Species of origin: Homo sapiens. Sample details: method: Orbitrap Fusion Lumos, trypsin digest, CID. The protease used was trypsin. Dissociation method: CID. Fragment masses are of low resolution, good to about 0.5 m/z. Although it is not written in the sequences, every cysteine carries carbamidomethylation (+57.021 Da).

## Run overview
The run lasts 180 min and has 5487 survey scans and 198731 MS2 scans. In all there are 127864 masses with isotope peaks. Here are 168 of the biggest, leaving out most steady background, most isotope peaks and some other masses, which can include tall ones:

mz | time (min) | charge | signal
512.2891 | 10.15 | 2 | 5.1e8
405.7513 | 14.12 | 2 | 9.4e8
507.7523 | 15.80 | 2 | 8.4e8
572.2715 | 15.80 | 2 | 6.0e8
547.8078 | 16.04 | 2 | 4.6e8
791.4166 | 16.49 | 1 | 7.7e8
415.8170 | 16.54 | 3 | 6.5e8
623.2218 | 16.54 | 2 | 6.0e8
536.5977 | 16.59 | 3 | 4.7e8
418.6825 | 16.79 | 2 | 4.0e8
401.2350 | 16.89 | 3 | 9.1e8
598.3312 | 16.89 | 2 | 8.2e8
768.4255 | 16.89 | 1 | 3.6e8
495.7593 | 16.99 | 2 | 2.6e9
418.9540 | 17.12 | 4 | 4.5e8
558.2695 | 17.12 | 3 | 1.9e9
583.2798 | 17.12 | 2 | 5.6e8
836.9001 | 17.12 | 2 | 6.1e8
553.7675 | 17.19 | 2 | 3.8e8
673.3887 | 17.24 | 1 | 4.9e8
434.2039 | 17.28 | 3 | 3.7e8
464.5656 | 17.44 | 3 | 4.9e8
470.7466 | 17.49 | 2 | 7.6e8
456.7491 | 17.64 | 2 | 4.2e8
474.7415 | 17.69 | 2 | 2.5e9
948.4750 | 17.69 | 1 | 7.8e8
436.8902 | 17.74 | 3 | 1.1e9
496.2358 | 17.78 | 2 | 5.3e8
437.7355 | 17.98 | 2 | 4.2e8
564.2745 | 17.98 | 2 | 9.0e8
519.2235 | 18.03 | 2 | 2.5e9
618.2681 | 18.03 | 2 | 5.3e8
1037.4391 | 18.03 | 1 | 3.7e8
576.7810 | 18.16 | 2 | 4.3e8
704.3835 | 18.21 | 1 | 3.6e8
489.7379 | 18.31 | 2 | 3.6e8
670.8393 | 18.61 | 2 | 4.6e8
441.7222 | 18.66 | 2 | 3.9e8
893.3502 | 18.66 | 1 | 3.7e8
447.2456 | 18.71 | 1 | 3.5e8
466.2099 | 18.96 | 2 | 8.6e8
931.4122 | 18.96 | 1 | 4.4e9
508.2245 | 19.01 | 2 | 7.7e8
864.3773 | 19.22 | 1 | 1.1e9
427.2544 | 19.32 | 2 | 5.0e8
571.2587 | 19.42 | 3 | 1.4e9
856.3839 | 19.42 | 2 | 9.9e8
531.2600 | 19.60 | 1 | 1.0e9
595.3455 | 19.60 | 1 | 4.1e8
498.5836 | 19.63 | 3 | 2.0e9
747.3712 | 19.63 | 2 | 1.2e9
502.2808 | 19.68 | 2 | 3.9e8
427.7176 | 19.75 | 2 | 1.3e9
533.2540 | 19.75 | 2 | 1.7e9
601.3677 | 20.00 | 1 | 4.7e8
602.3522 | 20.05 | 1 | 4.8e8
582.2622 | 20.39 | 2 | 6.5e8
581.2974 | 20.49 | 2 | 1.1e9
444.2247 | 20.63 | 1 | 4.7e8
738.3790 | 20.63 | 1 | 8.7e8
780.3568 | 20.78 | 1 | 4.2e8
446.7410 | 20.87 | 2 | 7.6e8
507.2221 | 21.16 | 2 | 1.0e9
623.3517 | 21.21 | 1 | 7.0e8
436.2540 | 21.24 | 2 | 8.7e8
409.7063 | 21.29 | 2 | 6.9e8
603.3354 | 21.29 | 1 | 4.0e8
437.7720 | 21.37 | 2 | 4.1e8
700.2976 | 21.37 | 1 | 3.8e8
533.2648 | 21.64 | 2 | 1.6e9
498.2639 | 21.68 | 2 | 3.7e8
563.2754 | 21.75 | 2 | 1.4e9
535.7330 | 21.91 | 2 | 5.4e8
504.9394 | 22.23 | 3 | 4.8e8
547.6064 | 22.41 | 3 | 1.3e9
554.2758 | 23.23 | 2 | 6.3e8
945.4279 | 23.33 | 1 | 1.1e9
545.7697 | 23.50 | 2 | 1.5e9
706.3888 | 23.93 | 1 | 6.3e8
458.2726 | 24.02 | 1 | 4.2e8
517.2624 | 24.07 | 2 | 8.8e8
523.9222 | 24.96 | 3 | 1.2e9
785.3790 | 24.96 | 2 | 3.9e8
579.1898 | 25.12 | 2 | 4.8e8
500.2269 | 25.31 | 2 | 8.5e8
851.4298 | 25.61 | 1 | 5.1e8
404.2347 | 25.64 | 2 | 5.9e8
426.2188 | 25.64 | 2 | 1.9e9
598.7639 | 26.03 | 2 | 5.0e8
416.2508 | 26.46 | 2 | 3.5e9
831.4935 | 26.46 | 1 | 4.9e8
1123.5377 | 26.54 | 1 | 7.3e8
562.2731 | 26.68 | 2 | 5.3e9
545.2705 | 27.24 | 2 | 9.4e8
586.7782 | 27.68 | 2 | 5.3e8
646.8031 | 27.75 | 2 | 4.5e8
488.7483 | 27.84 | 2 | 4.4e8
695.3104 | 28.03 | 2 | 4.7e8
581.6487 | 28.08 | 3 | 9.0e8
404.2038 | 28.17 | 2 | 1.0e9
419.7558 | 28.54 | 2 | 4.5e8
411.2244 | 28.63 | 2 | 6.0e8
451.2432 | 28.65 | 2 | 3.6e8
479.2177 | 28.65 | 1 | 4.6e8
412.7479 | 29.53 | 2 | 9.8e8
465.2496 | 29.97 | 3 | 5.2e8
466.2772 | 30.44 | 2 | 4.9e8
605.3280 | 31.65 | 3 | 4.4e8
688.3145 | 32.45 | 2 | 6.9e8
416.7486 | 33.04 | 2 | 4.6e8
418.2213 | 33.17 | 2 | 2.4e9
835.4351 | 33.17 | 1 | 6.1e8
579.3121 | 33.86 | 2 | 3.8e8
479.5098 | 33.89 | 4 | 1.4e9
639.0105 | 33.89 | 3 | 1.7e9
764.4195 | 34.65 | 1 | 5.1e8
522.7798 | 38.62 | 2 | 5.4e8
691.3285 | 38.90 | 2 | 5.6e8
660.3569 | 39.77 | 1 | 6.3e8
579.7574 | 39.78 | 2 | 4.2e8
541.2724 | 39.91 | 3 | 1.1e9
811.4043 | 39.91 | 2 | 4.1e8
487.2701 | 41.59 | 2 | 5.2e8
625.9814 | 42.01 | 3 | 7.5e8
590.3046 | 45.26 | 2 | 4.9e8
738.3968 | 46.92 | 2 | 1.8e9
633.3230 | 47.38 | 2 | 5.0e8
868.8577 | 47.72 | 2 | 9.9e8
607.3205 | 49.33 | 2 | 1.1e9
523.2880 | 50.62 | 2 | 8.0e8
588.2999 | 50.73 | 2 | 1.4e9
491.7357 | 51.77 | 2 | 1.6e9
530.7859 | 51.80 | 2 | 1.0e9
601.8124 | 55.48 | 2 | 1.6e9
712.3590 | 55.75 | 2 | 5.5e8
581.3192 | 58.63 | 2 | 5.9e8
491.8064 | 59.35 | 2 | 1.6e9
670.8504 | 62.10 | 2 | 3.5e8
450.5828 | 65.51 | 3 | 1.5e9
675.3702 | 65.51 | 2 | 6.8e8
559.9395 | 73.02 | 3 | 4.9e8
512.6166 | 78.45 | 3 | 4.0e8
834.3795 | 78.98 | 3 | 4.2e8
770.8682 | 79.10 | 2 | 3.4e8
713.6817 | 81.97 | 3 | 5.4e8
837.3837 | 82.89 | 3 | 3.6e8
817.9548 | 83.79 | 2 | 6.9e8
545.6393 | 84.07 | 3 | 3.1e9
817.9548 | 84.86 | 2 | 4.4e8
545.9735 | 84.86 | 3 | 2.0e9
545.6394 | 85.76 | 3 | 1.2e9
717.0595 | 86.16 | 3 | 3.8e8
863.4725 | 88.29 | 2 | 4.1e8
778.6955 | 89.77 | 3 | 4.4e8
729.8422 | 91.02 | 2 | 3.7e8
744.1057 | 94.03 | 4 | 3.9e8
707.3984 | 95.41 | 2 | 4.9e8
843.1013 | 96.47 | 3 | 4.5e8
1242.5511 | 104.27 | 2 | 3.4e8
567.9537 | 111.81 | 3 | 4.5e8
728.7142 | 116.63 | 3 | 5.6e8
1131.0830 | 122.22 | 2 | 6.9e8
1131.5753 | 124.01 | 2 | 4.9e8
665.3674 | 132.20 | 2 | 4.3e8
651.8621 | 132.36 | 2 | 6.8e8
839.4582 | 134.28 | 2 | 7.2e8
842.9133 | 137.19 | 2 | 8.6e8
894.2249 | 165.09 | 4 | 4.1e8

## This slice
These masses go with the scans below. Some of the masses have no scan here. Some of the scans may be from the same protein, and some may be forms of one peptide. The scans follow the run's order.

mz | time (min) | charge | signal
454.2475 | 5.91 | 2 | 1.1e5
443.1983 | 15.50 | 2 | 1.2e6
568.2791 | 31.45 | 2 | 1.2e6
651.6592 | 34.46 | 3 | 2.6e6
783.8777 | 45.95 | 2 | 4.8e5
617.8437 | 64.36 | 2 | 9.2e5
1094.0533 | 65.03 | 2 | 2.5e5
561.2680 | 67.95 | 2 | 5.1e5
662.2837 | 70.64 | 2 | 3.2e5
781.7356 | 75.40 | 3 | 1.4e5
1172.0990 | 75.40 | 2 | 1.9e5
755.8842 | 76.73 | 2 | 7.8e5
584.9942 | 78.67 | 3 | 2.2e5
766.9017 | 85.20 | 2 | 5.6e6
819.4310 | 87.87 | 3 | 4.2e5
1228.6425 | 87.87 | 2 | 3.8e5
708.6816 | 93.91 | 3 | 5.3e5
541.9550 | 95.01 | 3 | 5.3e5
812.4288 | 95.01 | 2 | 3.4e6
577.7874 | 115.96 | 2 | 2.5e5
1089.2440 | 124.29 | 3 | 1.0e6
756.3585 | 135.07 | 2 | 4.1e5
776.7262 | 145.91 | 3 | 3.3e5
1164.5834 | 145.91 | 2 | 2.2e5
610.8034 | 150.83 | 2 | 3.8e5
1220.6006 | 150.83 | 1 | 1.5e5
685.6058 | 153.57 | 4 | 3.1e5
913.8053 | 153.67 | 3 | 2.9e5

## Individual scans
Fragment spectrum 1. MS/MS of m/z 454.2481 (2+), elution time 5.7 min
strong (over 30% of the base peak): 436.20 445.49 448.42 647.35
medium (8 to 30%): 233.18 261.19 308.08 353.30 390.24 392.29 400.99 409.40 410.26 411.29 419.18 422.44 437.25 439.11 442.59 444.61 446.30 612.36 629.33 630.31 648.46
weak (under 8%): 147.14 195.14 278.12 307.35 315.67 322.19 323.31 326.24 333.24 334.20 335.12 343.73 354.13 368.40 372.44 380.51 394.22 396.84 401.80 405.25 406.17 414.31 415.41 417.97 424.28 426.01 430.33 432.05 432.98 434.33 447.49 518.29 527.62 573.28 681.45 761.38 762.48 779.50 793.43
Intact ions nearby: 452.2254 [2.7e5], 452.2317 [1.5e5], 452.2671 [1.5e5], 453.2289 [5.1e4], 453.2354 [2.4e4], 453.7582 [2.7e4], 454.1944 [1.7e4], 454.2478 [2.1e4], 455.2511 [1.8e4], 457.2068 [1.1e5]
Marked peaks:
147.14,y1
261.19,y2
390.24,y3
445.49,precursor-H2O++
518.29,b4
629.33,b5-H2O
647.35,b5
648.46,b5 isotope
779.50,y6
Matches:
* KLFEENK	45%
* FIEKENK	15%
Another sequence also explains some of the peaks.

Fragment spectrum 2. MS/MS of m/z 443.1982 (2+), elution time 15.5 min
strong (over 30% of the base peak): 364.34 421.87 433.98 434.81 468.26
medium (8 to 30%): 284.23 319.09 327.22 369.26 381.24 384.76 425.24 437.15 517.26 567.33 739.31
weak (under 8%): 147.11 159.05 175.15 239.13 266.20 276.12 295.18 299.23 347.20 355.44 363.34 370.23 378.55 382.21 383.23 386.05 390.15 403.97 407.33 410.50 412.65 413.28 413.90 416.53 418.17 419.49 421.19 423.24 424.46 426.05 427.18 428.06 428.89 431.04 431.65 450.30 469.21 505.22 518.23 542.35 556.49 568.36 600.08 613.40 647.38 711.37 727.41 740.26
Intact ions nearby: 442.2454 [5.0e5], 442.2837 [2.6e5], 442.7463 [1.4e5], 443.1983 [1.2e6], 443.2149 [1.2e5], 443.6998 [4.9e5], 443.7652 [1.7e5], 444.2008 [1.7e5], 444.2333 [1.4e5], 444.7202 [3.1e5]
Marked peaks:
147.11,y1
159.05,b1
266.20,y2-H2O
284.23,y2
319.09,b2
364.34,y6++
381.24,y3
382.21,y3 isotope
390.15,a3
418.17,b3
433.98,precursor-H2O++
450.30,y4-H2O
468.26,y4
469.21,y4 isotope
505.22,b4
567.33,y5
568.36,y5 isotope
727.41,y6
739.31,b6
740.26,b6 isotope
Matches:
* [+43.0058]-DCVSPHK	90%

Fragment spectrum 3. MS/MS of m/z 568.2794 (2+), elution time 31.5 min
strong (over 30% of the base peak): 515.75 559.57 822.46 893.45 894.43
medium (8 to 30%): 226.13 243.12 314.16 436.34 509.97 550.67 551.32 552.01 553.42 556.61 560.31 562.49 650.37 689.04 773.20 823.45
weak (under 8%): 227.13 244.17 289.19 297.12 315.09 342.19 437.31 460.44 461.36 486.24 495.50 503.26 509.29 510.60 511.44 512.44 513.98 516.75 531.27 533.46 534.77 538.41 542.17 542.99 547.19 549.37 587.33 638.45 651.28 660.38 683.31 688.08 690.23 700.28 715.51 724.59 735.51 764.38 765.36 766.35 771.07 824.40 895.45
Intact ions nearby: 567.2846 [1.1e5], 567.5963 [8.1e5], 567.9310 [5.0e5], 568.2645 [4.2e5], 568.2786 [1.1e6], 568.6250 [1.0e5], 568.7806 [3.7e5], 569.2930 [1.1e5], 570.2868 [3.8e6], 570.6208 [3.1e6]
Marked peaks:
226.13,b2-NH3
243.12,b2
289.19,y2
297.12,b3-NH3
314.16,b3
436.34,y3
437.31,y3 isotope
486.24,b5
549.37,y4
559.57,precursor-H2O++
587.33,b6
650.37,y5
683.31,b7-NH3
700.28,b7
765.36,y6
766.35,y6 isotope
822.46,y7
893.45,y8
Matches:
* NQAGDTIFNR	99%

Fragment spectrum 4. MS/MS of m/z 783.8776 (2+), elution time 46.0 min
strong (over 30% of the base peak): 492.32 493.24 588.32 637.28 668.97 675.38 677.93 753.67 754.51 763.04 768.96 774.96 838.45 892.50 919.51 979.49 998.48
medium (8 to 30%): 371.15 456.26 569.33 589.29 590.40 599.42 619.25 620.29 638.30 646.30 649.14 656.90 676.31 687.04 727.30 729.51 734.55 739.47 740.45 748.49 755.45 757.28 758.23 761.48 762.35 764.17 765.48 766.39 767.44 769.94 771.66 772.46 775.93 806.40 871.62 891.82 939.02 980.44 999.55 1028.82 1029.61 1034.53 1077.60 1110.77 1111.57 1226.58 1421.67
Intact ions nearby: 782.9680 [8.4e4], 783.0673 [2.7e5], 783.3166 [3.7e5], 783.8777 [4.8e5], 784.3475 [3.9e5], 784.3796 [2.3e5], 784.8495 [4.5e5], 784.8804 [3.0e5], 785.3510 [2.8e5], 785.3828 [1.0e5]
Marked peaks:
456.26,b4
569.33,b5
588.32,y5
589.29,y5 isotope
675.38,y6
676.31,y6 isotope
677.93,y11++
727.30,y12++
729.51,b6
774.96,precursor-H2O++
838.45,y7
892.50,b7
979.49,b8
998.48,y8
999.55,y8 isotope
1111.57,y9
1226.58,y10
Matches:
* LVQDICYSPDTQK	99%

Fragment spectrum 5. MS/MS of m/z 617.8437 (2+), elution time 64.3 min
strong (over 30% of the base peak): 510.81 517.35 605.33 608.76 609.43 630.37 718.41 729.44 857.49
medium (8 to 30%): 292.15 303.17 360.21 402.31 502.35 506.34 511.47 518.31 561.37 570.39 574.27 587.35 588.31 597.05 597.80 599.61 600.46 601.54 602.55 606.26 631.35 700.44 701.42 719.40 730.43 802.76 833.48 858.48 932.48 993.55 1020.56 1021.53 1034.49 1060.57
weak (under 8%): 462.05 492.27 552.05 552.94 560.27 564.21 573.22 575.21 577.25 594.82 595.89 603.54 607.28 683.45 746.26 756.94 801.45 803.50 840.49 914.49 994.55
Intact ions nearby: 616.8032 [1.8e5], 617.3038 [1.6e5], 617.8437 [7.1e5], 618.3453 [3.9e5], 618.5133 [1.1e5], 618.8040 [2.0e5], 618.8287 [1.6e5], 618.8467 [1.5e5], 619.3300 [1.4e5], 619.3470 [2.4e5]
Marked peaks:
303.17,y2
360.21,b3-H2O
402.31,y3
506.34,b4
510.81,y8++
517.35,y4
518.31,y4 isotope
561.37,y9++
577.25,a5
587.35,b5-H2O
605.33,b5
606.26,b5 isotope
608.76,precursor-H2O++
630.37,y5
631.35,y5 isotope
700.44,b6-H2O
718.41,b6
719.40,b6 isotope
729.44,y6
730.43,y6 isotope
833.48,b7
840.49,y7-NH3
857.49,y7
858.48,y7 isotope
914.49,b8-H2O
932.48,b8
1020.56,y8
1021.53,y8 isotope
1060.57,b9
Matches:
* LTYQVLDVQR	99%

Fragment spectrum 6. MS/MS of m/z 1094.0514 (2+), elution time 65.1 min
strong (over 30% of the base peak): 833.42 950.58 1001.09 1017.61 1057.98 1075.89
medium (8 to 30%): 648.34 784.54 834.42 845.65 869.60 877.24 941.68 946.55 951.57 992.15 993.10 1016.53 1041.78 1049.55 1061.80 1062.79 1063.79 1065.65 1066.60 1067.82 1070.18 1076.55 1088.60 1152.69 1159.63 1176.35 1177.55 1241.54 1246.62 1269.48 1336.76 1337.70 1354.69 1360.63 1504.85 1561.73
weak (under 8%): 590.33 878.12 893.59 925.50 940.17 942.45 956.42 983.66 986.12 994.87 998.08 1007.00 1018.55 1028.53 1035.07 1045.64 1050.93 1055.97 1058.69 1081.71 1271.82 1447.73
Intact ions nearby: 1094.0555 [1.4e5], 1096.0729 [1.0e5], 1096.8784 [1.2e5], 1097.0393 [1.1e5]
Marked peaks:
648.34,y6
833.42,y8
834.42,y8 isotope
845.65,y18++
941.68,y20-H2O++ or b10
946.55,y9
950.58,y20++
992.15,y21-H2O++
1001.09,y21++
1017.61,y10
1018.55,y10 isotope
1028.53,b11
1088.60,y11
1159.63,y12
1241.54,b14
1246.62,y13
1336.76,b15-H2O
1354.69,b15
1360.63,y14
1447.73,y15
1504.85,y16
1561.73,y17
Matches:
* VSTPLQGGSNSAAAIGQSSGELR	99%

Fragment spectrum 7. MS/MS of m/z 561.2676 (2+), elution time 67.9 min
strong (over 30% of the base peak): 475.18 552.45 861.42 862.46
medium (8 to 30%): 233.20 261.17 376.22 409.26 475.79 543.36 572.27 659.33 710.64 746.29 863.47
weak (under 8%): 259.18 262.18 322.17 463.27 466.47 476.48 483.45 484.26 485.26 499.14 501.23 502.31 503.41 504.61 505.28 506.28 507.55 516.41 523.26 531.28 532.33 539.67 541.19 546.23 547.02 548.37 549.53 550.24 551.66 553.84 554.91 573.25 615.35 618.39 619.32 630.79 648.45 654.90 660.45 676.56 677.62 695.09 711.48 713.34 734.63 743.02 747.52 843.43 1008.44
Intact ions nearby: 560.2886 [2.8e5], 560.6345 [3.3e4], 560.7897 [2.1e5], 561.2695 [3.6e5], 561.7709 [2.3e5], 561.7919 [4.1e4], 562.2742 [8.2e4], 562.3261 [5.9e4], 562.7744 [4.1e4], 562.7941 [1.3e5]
Marked peaks:
233.20,a2
261.17,b2
322.17,y2
376.22,b3
409.26,y3
463.27,b4
532.33,b5-H2O
550.24,b5
552.45,precursor-H2O++
572.27,y4
573.25,y4 isotope
659.33,y5
660.45,y5 isotope
713.34,b6
746.29,y6
843.43,y7-H2O
861.42,y7
862.46,y7 isotope
1008.44,y8
Matches:
* LFDSSYSFR	99%

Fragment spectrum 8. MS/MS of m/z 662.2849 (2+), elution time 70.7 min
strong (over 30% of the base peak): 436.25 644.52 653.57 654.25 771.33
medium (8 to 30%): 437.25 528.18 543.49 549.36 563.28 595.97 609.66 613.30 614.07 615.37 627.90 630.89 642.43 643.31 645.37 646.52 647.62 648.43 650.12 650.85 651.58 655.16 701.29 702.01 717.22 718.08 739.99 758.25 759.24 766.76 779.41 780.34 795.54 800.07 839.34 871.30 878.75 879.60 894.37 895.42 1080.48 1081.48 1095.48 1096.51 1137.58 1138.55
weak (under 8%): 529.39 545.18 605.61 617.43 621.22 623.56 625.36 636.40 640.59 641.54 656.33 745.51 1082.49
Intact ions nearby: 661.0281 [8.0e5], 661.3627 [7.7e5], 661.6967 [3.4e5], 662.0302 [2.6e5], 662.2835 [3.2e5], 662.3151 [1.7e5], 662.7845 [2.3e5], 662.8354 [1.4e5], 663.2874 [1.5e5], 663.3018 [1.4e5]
Marked peaks:
436.25,y3
437.25,y3 isotope
545.18,b5
549.36,y4
653.57,precursor-H2O++
654.25,precursor-NH3++
779.41,y6
780.34,y6 isotope
894.37,y7
1080.48,y9
1081.48,y9 isotope
1137.58,y10
1138.55,y10 isotope
Matches:
* WGGEDDDIFNR	99%

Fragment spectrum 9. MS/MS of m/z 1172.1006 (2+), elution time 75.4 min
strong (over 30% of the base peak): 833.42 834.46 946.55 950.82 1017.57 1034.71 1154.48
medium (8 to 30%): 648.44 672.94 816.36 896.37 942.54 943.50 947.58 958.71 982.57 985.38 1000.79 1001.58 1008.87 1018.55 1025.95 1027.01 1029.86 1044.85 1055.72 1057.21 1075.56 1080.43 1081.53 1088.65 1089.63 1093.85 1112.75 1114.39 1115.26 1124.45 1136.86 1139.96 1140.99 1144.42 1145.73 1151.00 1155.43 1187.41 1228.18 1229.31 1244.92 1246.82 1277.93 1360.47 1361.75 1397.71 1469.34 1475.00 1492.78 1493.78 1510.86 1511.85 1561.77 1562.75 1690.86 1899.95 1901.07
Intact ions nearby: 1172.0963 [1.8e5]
Compared with scan 6, the neutral mass is about 156.10 Da heavier. Recurring here: that scan's y6, y8, y9, y10, y11, y13, y17 and y20++. Shifted by that mass: that scan's b14 to 1397.71 (b16 here), b15 to 1510.86 (b17 here).
Marked peaks:
648.44,y6
833.42,y8
834.46,y8 isotope
946.55,y9
947.58,y9 isotope
950.82,y20++
1017.57,y10
1018.55,y10 isotope
1044.85,y22++
1088.65,y11
1089.63,y11 isotope
1246.82,y13
1397.71,b16
1492.78,b17-H2O
1493.78,b17-NH3
1510.86,b17
1511.85,b17 isotope
1561.77,y17
1562.75,y17 isotope
1899.95,y20
1901.07,y20 isotope
Matches:
* VGVSTPLQGGSNSAAAIGQSSGELR	99%

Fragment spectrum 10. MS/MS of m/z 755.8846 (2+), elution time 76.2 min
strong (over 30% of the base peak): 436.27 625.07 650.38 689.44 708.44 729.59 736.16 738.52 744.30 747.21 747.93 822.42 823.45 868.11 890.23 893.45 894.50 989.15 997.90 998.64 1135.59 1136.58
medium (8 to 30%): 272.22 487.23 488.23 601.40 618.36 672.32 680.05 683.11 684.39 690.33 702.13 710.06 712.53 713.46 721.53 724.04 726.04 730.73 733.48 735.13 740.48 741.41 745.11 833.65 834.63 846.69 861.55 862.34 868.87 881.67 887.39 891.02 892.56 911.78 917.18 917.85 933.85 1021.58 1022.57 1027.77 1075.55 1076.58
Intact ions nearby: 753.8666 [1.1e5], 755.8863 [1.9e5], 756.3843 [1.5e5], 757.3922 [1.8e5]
Relative to scan 3, the neutral mass is about 375.21 Da heavier. Recurring here: that scan's y3, y5, y7 and y8. Moved by the same mass: that scan's b2 to 618.36 (b5 here), b3 to 689.44 (b6 here), b5 to 861.55 (b8 here), b7 to 1075.55 (b10 here).
Marked peaks:
436.27,y3
601.40,b5-NH3
618.36,b5
625.07,y11++
650.38,y5
672.32,b6-NH3
689.44,b6
690.33,b6 isotope
747.21,precursor-H2O++
822.42,y7
823.45,y7 isotope
861.55,b8
893.45,y8
894.50,y8 isotope
1021.58,y9
1022.57,y9 isotope
1075.55,b10
1135.59,y10
Matches:
* YVINQAGDTIFNR	99%

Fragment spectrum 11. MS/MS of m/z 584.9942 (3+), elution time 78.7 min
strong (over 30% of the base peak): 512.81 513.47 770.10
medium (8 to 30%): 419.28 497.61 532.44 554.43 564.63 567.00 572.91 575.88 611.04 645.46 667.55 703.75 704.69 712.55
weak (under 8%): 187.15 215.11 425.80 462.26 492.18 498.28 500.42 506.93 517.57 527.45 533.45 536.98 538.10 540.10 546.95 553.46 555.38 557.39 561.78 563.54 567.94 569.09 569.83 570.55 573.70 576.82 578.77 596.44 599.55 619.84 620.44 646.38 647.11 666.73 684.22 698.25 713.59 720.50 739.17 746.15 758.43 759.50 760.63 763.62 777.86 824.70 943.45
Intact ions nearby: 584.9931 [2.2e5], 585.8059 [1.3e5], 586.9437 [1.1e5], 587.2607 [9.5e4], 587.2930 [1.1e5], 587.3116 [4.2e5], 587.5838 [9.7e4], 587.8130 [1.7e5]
Marked peaks:
419.28,y3
497.61,b9++
532.44,y4
533.45,y4 isotope
554.43,b10++
611.04,b11++
645.46,y5
667.55,b12++
739.17,y13++
758.43,y6
Matches:
* DCVSPHKVAIIIPFR with an M+1 precursor	65%

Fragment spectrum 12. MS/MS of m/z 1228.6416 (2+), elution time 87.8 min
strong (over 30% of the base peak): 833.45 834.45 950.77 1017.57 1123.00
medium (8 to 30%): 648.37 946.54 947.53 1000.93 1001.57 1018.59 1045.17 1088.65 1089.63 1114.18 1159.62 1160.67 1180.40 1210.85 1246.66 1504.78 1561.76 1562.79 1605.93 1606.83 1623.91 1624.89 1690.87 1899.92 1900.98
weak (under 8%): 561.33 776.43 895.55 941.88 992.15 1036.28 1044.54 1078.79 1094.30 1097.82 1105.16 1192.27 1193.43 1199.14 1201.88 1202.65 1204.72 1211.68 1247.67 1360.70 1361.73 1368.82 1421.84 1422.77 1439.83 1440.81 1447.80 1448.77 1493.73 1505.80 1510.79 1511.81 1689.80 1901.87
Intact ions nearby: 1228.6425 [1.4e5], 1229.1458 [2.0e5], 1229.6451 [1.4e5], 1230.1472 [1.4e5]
Against scan 9, the neutral mass is about 113.08 Da heavier. Shared peaks include scan 9's y9, y10, y11, y13, y17, y20, y20++ and y22++. Moved by the same mass: scan 9's b16 to 1510.79 (b17 here), b17 to 1623.91 (b18 here).
Marked peaks:
561.33,y5
648.37,y6
776.43,y7
833.45,y8
834.45,y8 isotope
895.55,b9
946.54,y9
947.53,y9 isotope
950.77,y20++
1000.93,y21++
1017.57,y10
1018.59,y10 isotope
1044.54,y22++
1088.65,y11
1089.63,y11 isotope
1094.30,y23++
1123.00,y24++
1159.62,y12
1210.85,b13
1211.68,b13 isotope
1246.66,y13
1247.67,y13 isotope
1360.70,y14
1368.82,b15
1421.84,b16-H2O
1439.83,b16
1440.81,b16 isotope
1447.80,y15
1448.77,y15 isotope
1493.73,b17-NH3
1504.78,y16
1505.80,y16 isotope
1510.79,b17
1511.81,b17 isotope
1561.76,y17
1562.79,y17 isotope
1605.93,b18-H2O
1606.83,b18-NH3
1623.91,b18
1624.89,b18 isotope
1689.80,y18
1899.92,y20
1900.98,y20 isotope
Matches:
* LVGVSTPLQGGSNSAAAIGQSSGELR	99%

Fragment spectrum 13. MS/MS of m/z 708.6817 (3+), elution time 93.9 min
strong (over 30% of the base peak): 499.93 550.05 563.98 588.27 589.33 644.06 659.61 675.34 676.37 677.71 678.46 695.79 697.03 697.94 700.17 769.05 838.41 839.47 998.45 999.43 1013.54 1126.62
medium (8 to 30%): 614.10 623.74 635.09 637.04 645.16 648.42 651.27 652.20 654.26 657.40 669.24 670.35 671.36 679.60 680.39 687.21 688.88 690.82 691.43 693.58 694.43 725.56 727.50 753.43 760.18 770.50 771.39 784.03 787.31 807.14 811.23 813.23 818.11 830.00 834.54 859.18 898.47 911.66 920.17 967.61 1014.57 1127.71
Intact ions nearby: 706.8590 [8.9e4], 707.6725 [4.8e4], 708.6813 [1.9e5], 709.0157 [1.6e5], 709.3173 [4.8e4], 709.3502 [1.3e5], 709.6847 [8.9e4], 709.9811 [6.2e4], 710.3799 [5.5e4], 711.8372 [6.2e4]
Relative to scan 4, the neutral mass is about 557.28 Da heavier. Shared peaks include that scan's y5, y6, y7, y8, y11++ and y12++. Moved by the same mass: that scan's b4 to 1013.54 (b10 here), b5 to 1126.62 (b11 here).
Marked peaks:
499.93,y8++
563.98,b11++
588.27,y5
589.33,y5 isotope
614.10,y10++
644.06,b12++
671.36,b7
675.34,y6
676.37,y6 isotope
677.71,y11++
725.56,b13++
727.50,y12++
753.43,b8-NH3
769.05,b14++
770.50,b8
771.39,b8 isotope
784.03,y13++
834.54,y14++
838.41,y7
839.47,y7 isotope
898.47,b9
920.17,y16++
998.45,y8
999.43,y8 isotope
1013.54,b10
1014.57,b10 isotope
1126.62,b11
1127.71,b11 isotope
Matches:
* TAIGNTLVQDICYSPDTQK	99%

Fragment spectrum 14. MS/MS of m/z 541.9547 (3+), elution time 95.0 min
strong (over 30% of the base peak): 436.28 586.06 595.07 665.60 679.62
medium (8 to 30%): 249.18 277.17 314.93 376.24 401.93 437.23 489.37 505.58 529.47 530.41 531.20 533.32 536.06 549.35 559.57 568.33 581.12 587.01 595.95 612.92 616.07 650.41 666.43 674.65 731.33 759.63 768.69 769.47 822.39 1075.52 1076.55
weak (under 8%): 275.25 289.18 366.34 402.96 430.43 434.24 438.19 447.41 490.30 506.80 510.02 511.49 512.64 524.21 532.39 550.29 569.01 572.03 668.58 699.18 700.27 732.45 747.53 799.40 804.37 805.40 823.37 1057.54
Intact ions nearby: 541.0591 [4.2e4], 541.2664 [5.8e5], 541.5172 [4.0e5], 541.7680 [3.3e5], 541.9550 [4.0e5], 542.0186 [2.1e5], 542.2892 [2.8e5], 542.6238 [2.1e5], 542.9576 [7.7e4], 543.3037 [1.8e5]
Relative to scan 10, the neutral mass is about 113.09 Da heavier. Recurring here: that scan's y3, y5 and y7. Moved by the same mass: that scan's b5 to 731.33 (b6 here).
Marked peaks:
249.18,a2
275.25,y4++
277.17,b2
289.18,y2
376.24,b3
401.93,b7++
430.43,b8++
436.28,y3
437.23,y3 isotope
447.41,y8++
489.37,b4
490.30,b4 isotope
511.49,y9++
529.47,b10-H2O++
536.06,precursor-H2O+++
549.35,y4
550.29,y4 isotope
568.33,y10++
586.06,b11-H2O++
595.07,b11++
616.07,y11-H2O++
650.41,y5
665.60,y12-H2O++
668.58,b12++
674.65,y12++
731.33,b6
732.45,b6 isotope
822.39,y7
823.37,y7 isotope
1057.54,b10-H2O
1075.52,b10
1076.55,b10 isotope
Matches:
* IYVINQAGDTIFNR	99%

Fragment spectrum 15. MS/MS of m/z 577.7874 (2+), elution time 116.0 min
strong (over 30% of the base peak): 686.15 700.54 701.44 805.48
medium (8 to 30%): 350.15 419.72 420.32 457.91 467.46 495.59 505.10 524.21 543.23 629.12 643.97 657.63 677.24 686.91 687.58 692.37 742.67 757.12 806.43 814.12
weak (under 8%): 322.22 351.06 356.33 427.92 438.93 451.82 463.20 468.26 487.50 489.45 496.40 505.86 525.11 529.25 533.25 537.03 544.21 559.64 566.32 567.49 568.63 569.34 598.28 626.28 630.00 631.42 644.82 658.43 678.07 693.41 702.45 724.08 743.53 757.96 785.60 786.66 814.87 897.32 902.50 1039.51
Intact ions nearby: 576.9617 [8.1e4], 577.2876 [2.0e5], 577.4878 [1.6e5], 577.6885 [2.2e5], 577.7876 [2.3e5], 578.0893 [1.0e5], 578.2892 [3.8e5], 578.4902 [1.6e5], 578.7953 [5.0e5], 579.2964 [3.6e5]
Marked peaks:
322.22,a2
350.15,b2
351.06,b2 isotope
463.20,b3
529.25,y4
626.28,b4
692.37,y5
693.41,y5 isotope
805.48,y6
806.43,y6 isotope
902.50,b6
1039.51,b7
Matches:
* YWLYYLHP	90%

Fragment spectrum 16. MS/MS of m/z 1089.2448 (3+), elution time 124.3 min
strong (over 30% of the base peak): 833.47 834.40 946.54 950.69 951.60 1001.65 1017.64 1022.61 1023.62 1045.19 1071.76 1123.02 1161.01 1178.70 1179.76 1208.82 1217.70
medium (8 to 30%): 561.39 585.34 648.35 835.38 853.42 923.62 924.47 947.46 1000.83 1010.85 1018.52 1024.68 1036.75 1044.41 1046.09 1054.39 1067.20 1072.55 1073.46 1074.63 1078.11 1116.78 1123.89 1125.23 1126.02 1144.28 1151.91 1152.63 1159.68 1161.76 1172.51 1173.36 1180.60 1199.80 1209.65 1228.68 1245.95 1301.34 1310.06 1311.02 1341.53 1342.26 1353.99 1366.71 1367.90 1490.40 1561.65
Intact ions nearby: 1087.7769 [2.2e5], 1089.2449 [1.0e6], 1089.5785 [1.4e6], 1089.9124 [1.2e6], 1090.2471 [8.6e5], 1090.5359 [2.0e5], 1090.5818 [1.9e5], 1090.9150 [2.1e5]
Against scan 12, the neutral mass is about 809.44 Da heavier. Shared peaks include scan 12's y6, y8, y9, y10, y12, y17, y20++ and y24++.
Marked peaks:
561.39,y5
585.34,b5
648.35,y6
833.47,y8
834.40,y8 isotope
923.62,b8
924.47,b8 isotope
946.54,y9
947.46,y9 isotope
950.69,y20++
1010.85,b20++
1017.64,y10
1018.52,y10 isotope
1022.61,b9
1023.62,b9 isotope
1054.39,b21++
1123.02,y24++
1125.23,b23++
1159.68,y12
1161.01,b24++
1178.70,b11
1228.68,y26++ or y13-H2O
1245.95,b26++
1310.06,b27++
1341.53,y28++
1366.71,b13
1367.90,b13 isotope
1561.65,y17
Matches:
* DLSRLPQLVGVSTPLQGGSNSAAAIGQSSGELR	99%

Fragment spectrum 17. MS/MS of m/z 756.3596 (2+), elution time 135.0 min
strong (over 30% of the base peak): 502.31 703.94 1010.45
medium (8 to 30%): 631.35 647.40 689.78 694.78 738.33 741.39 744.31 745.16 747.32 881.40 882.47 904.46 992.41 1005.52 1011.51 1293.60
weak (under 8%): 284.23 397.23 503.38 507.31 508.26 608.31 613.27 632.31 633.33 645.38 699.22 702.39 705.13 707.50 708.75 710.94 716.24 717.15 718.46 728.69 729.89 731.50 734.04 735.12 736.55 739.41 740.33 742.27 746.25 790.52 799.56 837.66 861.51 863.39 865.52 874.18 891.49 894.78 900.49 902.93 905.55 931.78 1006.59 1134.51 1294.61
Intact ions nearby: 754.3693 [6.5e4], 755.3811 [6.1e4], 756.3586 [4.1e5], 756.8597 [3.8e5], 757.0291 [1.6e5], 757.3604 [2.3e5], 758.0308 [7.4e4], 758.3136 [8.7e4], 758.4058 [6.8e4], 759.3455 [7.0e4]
Marked peaks:
502.31,y4
503.38,y4 isotope
507.31,b4
608.31,b5
613.27,y5-H2O
631.35,y5
632.31,y5 isotope
740.33,a6
744.31,y6
747.32,precursor-H2O++
863.39,b7-H2O
881.40,b7
882.47,b7 isotope
904.46,y7
905.55,y7 isotope
992.41,b8-H2O
1005.52,y8
1006.59,y8 isotope
1010.45,b8
1011.51,b8 isotope
1134.51,y9
1293.60,b10
1294.61,b10 isotope
Matches:
* TLYETCIEPWLS	99%

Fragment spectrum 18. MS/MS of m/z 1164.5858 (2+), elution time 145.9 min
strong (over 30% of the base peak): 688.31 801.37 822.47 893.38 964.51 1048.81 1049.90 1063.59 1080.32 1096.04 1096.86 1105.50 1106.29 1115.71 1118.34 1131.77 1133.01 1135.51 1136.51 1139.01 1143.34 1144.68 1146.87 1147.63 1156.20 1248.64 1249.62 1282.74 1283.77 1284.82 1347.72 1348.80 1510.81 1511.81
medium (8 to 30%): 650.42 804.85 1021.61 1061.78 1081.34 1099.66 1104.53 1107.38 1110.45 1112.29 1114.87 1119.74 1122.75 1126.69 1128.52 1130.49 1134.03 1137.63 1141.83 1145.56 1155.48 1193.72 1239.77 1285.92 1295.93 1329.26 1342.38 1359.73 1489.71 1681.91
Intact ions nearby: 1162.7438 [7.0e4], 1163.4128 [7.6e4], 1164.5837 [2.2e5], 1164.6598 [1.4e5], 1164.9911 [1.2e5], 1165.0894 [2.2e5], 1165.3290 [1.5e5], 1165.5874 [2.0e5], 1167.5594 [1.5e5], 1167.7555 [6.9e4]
Relative to scan 14, this peptide measures about 704.31 Da heavier. The peaks in common include scan 14's y5 and y7. Moved by the same mass: that scan's b4 to 1193.72 (b10 here).
Marked peaks:
650.42,y5
688.31,b6-NH3
801.37,b7-NH3
822.47,y7
893.38,y8
1021.61,y9
1135.51,y10
1136.51,y10 isotope
1155.48,precursor-H2O++
1193.72,b10
1248.64,y11
1249.62,y11 isotope
1347.72,y12
1348.80,y12 isotope
1489.71,b13-NH3
1510.81,y13
1511.81,y13 isotope
Matches:
* QQLDYGIYVINQAGDTIFNR	90%

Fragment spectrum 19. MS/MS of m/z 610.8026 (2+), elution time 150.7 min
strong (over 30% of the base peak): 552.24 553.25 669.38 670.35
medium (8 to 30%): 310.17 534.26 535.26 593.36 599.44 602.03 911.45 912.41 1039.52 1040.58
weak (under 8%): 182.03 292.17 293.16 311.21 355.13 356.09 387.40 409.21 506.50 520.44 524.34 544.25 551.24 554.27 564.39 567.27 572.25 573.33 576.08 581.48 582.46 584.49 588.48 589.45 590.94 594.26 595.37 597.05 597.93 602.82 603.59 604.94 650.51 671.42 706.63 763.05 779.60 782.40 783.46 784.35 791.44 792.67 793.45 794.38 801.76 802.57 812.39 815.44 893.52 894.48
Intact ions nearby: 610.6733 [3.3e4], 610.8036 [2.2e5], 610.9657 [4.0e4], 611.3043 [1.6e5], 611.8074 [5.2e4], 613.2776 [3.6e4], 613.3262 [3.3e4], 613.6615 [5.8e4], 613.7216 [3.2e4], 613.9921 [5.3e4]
Marked peaks:
182.03,y1
292.17,y2-H2O
310.17,y2
409.21,y3
534.26,b5-H2O
535.26,b5-H2O isotope
552.24,b5
553.25,b5 isotope
572.25,y4
602.03,precursor-H2O++
669.38,y5
782.40,y6
784.35,a7
812.39,b7
893.52,b8-H2O
911.45,b8
912.41,b8 isotope
1039.52,b9
Matches:
* FGFSLPYVQY	99%

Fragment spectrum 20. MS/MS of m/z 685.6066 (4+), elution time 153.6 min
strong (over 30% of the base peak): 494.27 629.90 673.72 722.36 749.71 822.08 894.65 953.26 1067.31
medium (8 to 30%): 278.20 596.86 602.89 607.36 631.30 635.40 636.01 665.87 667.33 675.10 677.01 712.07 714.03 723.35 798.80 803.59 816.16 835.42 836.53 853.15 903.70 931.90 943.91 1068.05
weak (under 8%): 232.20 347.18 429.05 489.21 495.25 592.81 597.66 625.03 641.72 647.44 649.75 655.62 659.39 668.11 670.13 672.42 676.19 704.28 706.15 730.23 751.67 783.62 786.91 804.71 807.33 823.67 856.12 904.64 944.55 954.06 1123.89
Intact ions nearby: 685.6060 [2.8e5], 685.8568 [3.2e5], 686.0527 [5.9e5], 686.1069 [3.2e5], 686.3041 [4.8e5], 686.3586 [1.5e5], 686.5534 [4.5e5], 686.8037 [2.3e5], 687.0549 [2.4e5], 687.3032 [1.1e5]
Marked peaks:
232.20,y2
347.18,y3
494.27,y4
495.25,y4 isotope
602.89,b16+++
607.36,y5
636.01,b17+++
673.72,b18+++
675.10,b11++
704.28,y6-H2O
712.07,b19+++
722.36,y6
723.35,y6 isotope
749.71,b20+++ or y20+++
798.80,b21+++
803.59,b14++
835.42,y7
836.53,y7 isotope
853.15,b15++
894.65,b16-H2O++
903.70,b16++
943.91,b17-H2O++
953.26,b17++
1067.31,b19++
Matches:
* HLLEYIN[+0.9840]ETHPGTVVTVLDLFDGR	80%

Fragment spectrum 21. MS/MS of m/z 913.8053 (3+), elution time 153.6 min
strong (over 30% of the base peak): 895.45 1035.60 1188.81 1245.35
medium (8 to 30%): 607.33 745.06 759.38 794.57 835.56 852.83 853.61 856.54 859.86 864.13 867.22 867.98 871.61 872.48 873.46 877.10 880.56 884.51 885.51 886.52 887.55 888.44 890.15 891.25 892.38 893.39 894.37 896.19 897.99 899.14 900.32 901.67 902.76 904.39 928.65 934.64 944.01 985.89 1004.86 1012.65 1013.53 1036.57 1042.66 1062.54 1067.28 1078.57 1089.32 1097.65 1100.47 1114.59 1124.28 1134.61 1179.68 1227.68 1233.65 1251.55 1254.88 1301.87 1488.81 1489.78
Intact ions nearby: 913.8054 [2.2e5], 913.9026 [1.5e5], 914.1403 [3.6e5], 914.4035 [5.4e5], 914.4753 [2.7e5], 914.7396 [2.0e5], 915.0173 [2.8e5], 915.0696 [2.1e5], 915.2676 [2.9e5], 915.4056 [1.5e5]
Marked peaks:
607.33,y5
745.06,y14++ or b13-H2O++
794.57,b14-H2O++
835.56,y7
856.54,a7
864.13,y16++
884.51,b7
885.51,b7 isotope
928.65,y17++
934.64,y8
1013.53,b8
1035.60,y9
1036.57,y9 isotope
1042.66,y19++
1067.28,b19++
1114.59,b9
1124.28,y20++
1134.61,y10
1188.81,y21++
1233.65,y11 or b10-H2O
1245.35,y22++
1251.55,b10
1254.88,b22++
1301.87,y23++
1488.81,y14
1489.78,y14 isotope
Matches:
* HLLEYIN[+0.9840]ETHPGTVVTVLDLFDGR	98%

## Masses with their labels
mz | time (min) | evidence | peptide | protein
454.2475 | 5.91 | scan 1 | KLFEENK (only a guess) | -
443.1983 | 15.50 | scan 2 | [+43.0058]-DCVSPHK | B4GALT1
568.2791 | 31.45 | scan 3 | NQAGDTIFNR | B4GALT1
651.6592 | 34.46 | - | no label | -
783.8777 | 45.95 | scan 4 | LVQDICYSPDTQK | PBLD
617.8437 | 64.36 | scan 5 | LTYQVLDVQR | B4GALT1
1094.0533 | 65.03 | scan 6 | VSTPLQGGSNSAAAIGQSSGELR | B4GALT1
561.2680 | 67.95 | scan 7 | LFDSSYSFR | PPT2
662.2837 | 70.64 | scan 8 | WGGEDDDIFNR | B4GALT1 (or a close relative)
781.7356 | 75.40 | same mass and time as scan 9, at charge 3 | VGVSTPLQGGSNSAAAIGQSSGELR | B4GALT1
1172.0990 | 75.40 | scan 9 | VGVSTPLQGGSNSAAAIGQSSGELR | B4GALT1
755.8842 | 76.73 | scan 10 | YVINQAGDTIFNR | B4GALT1
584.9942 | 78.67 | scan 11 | DCVSPHKVAIIIPFR with an M+1 precursor (uncertain) | B4GALT1, if the peptide is right
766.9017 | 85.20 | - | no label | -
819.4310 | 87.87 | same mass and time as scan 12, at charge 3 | LVGVSTPLQGGSNSAAAIGQSSGELR | B4GALT1
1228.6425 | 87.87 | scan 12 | LVGVSTPLQGGSNSAAAIGQSSGELR | B4GALT1
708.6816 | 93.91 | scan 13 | TAIGNTLVQDICYSPDTQK | PBLD
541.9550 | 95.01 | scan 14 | IYVINQAGDTIFNR | B4GALT1
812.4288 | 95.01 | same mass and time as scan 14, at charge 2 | IYVINQAGDTIFNR | B4GALT1
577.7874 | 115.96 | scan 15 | YWLYYLHP | B4GALT1
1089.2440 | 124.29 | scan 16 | DLSRLPQLVGVSTPLQGGSNSAAAIGQSSGELR | B4GALT1
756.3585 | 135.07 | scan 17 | TLYETCIEPWLS | PPT2
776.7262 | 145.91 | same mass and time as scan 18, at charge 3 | QQLDYGIYVINQAGDTIFNR | B4GALT1
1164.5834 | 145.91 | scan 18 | QQLDYGIYVINQAGDTIFNR | B4GALT1
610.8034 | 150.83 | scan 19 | FGFSLPYVQY | B4GALT1
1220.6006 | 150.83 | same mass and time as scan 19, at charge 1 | FGFSLPYVQY | B4GALT1
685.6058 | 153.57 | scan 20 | HLLEYIN[+0.9840]ETHPGTVVTVLDLFDGR (uncertain) | PPT2, if the peptide is right
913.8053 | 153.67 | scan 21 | HLLEYIN[+0.9840]ETHPGTVVTVLDLFDGR | PPT2

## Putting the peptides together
- Scans 2, 3, 5, 6, 8, 9, 10, 12, 14, 15, 16, 18 and 19: 13 peptides of Beta-1,4-galactosyltransferase 1 (B4GALT1, P15291). These scans cover residues 46-78, 171-177, 193-200, 205-224, 276-285, 310-320 and 374-383 of its 398 residues. 1 of the peptides could also come from a close relative. Scan 11 may belong here too.
- Scans 4 and 13: 2 peptides of Phenazine biosynthesis-like domain-containing protein (PBLD, P30039). These scans cover residues 142-160 of its 288 residues.
- Scans 7, 17 and 21: 3 peptides of Lysosomal thioesterase PPT2 (PPT2, Q9UMR5). These scans cover residues 45-77 and 291-302 of its 302 residues. Scan 20 may belong here too.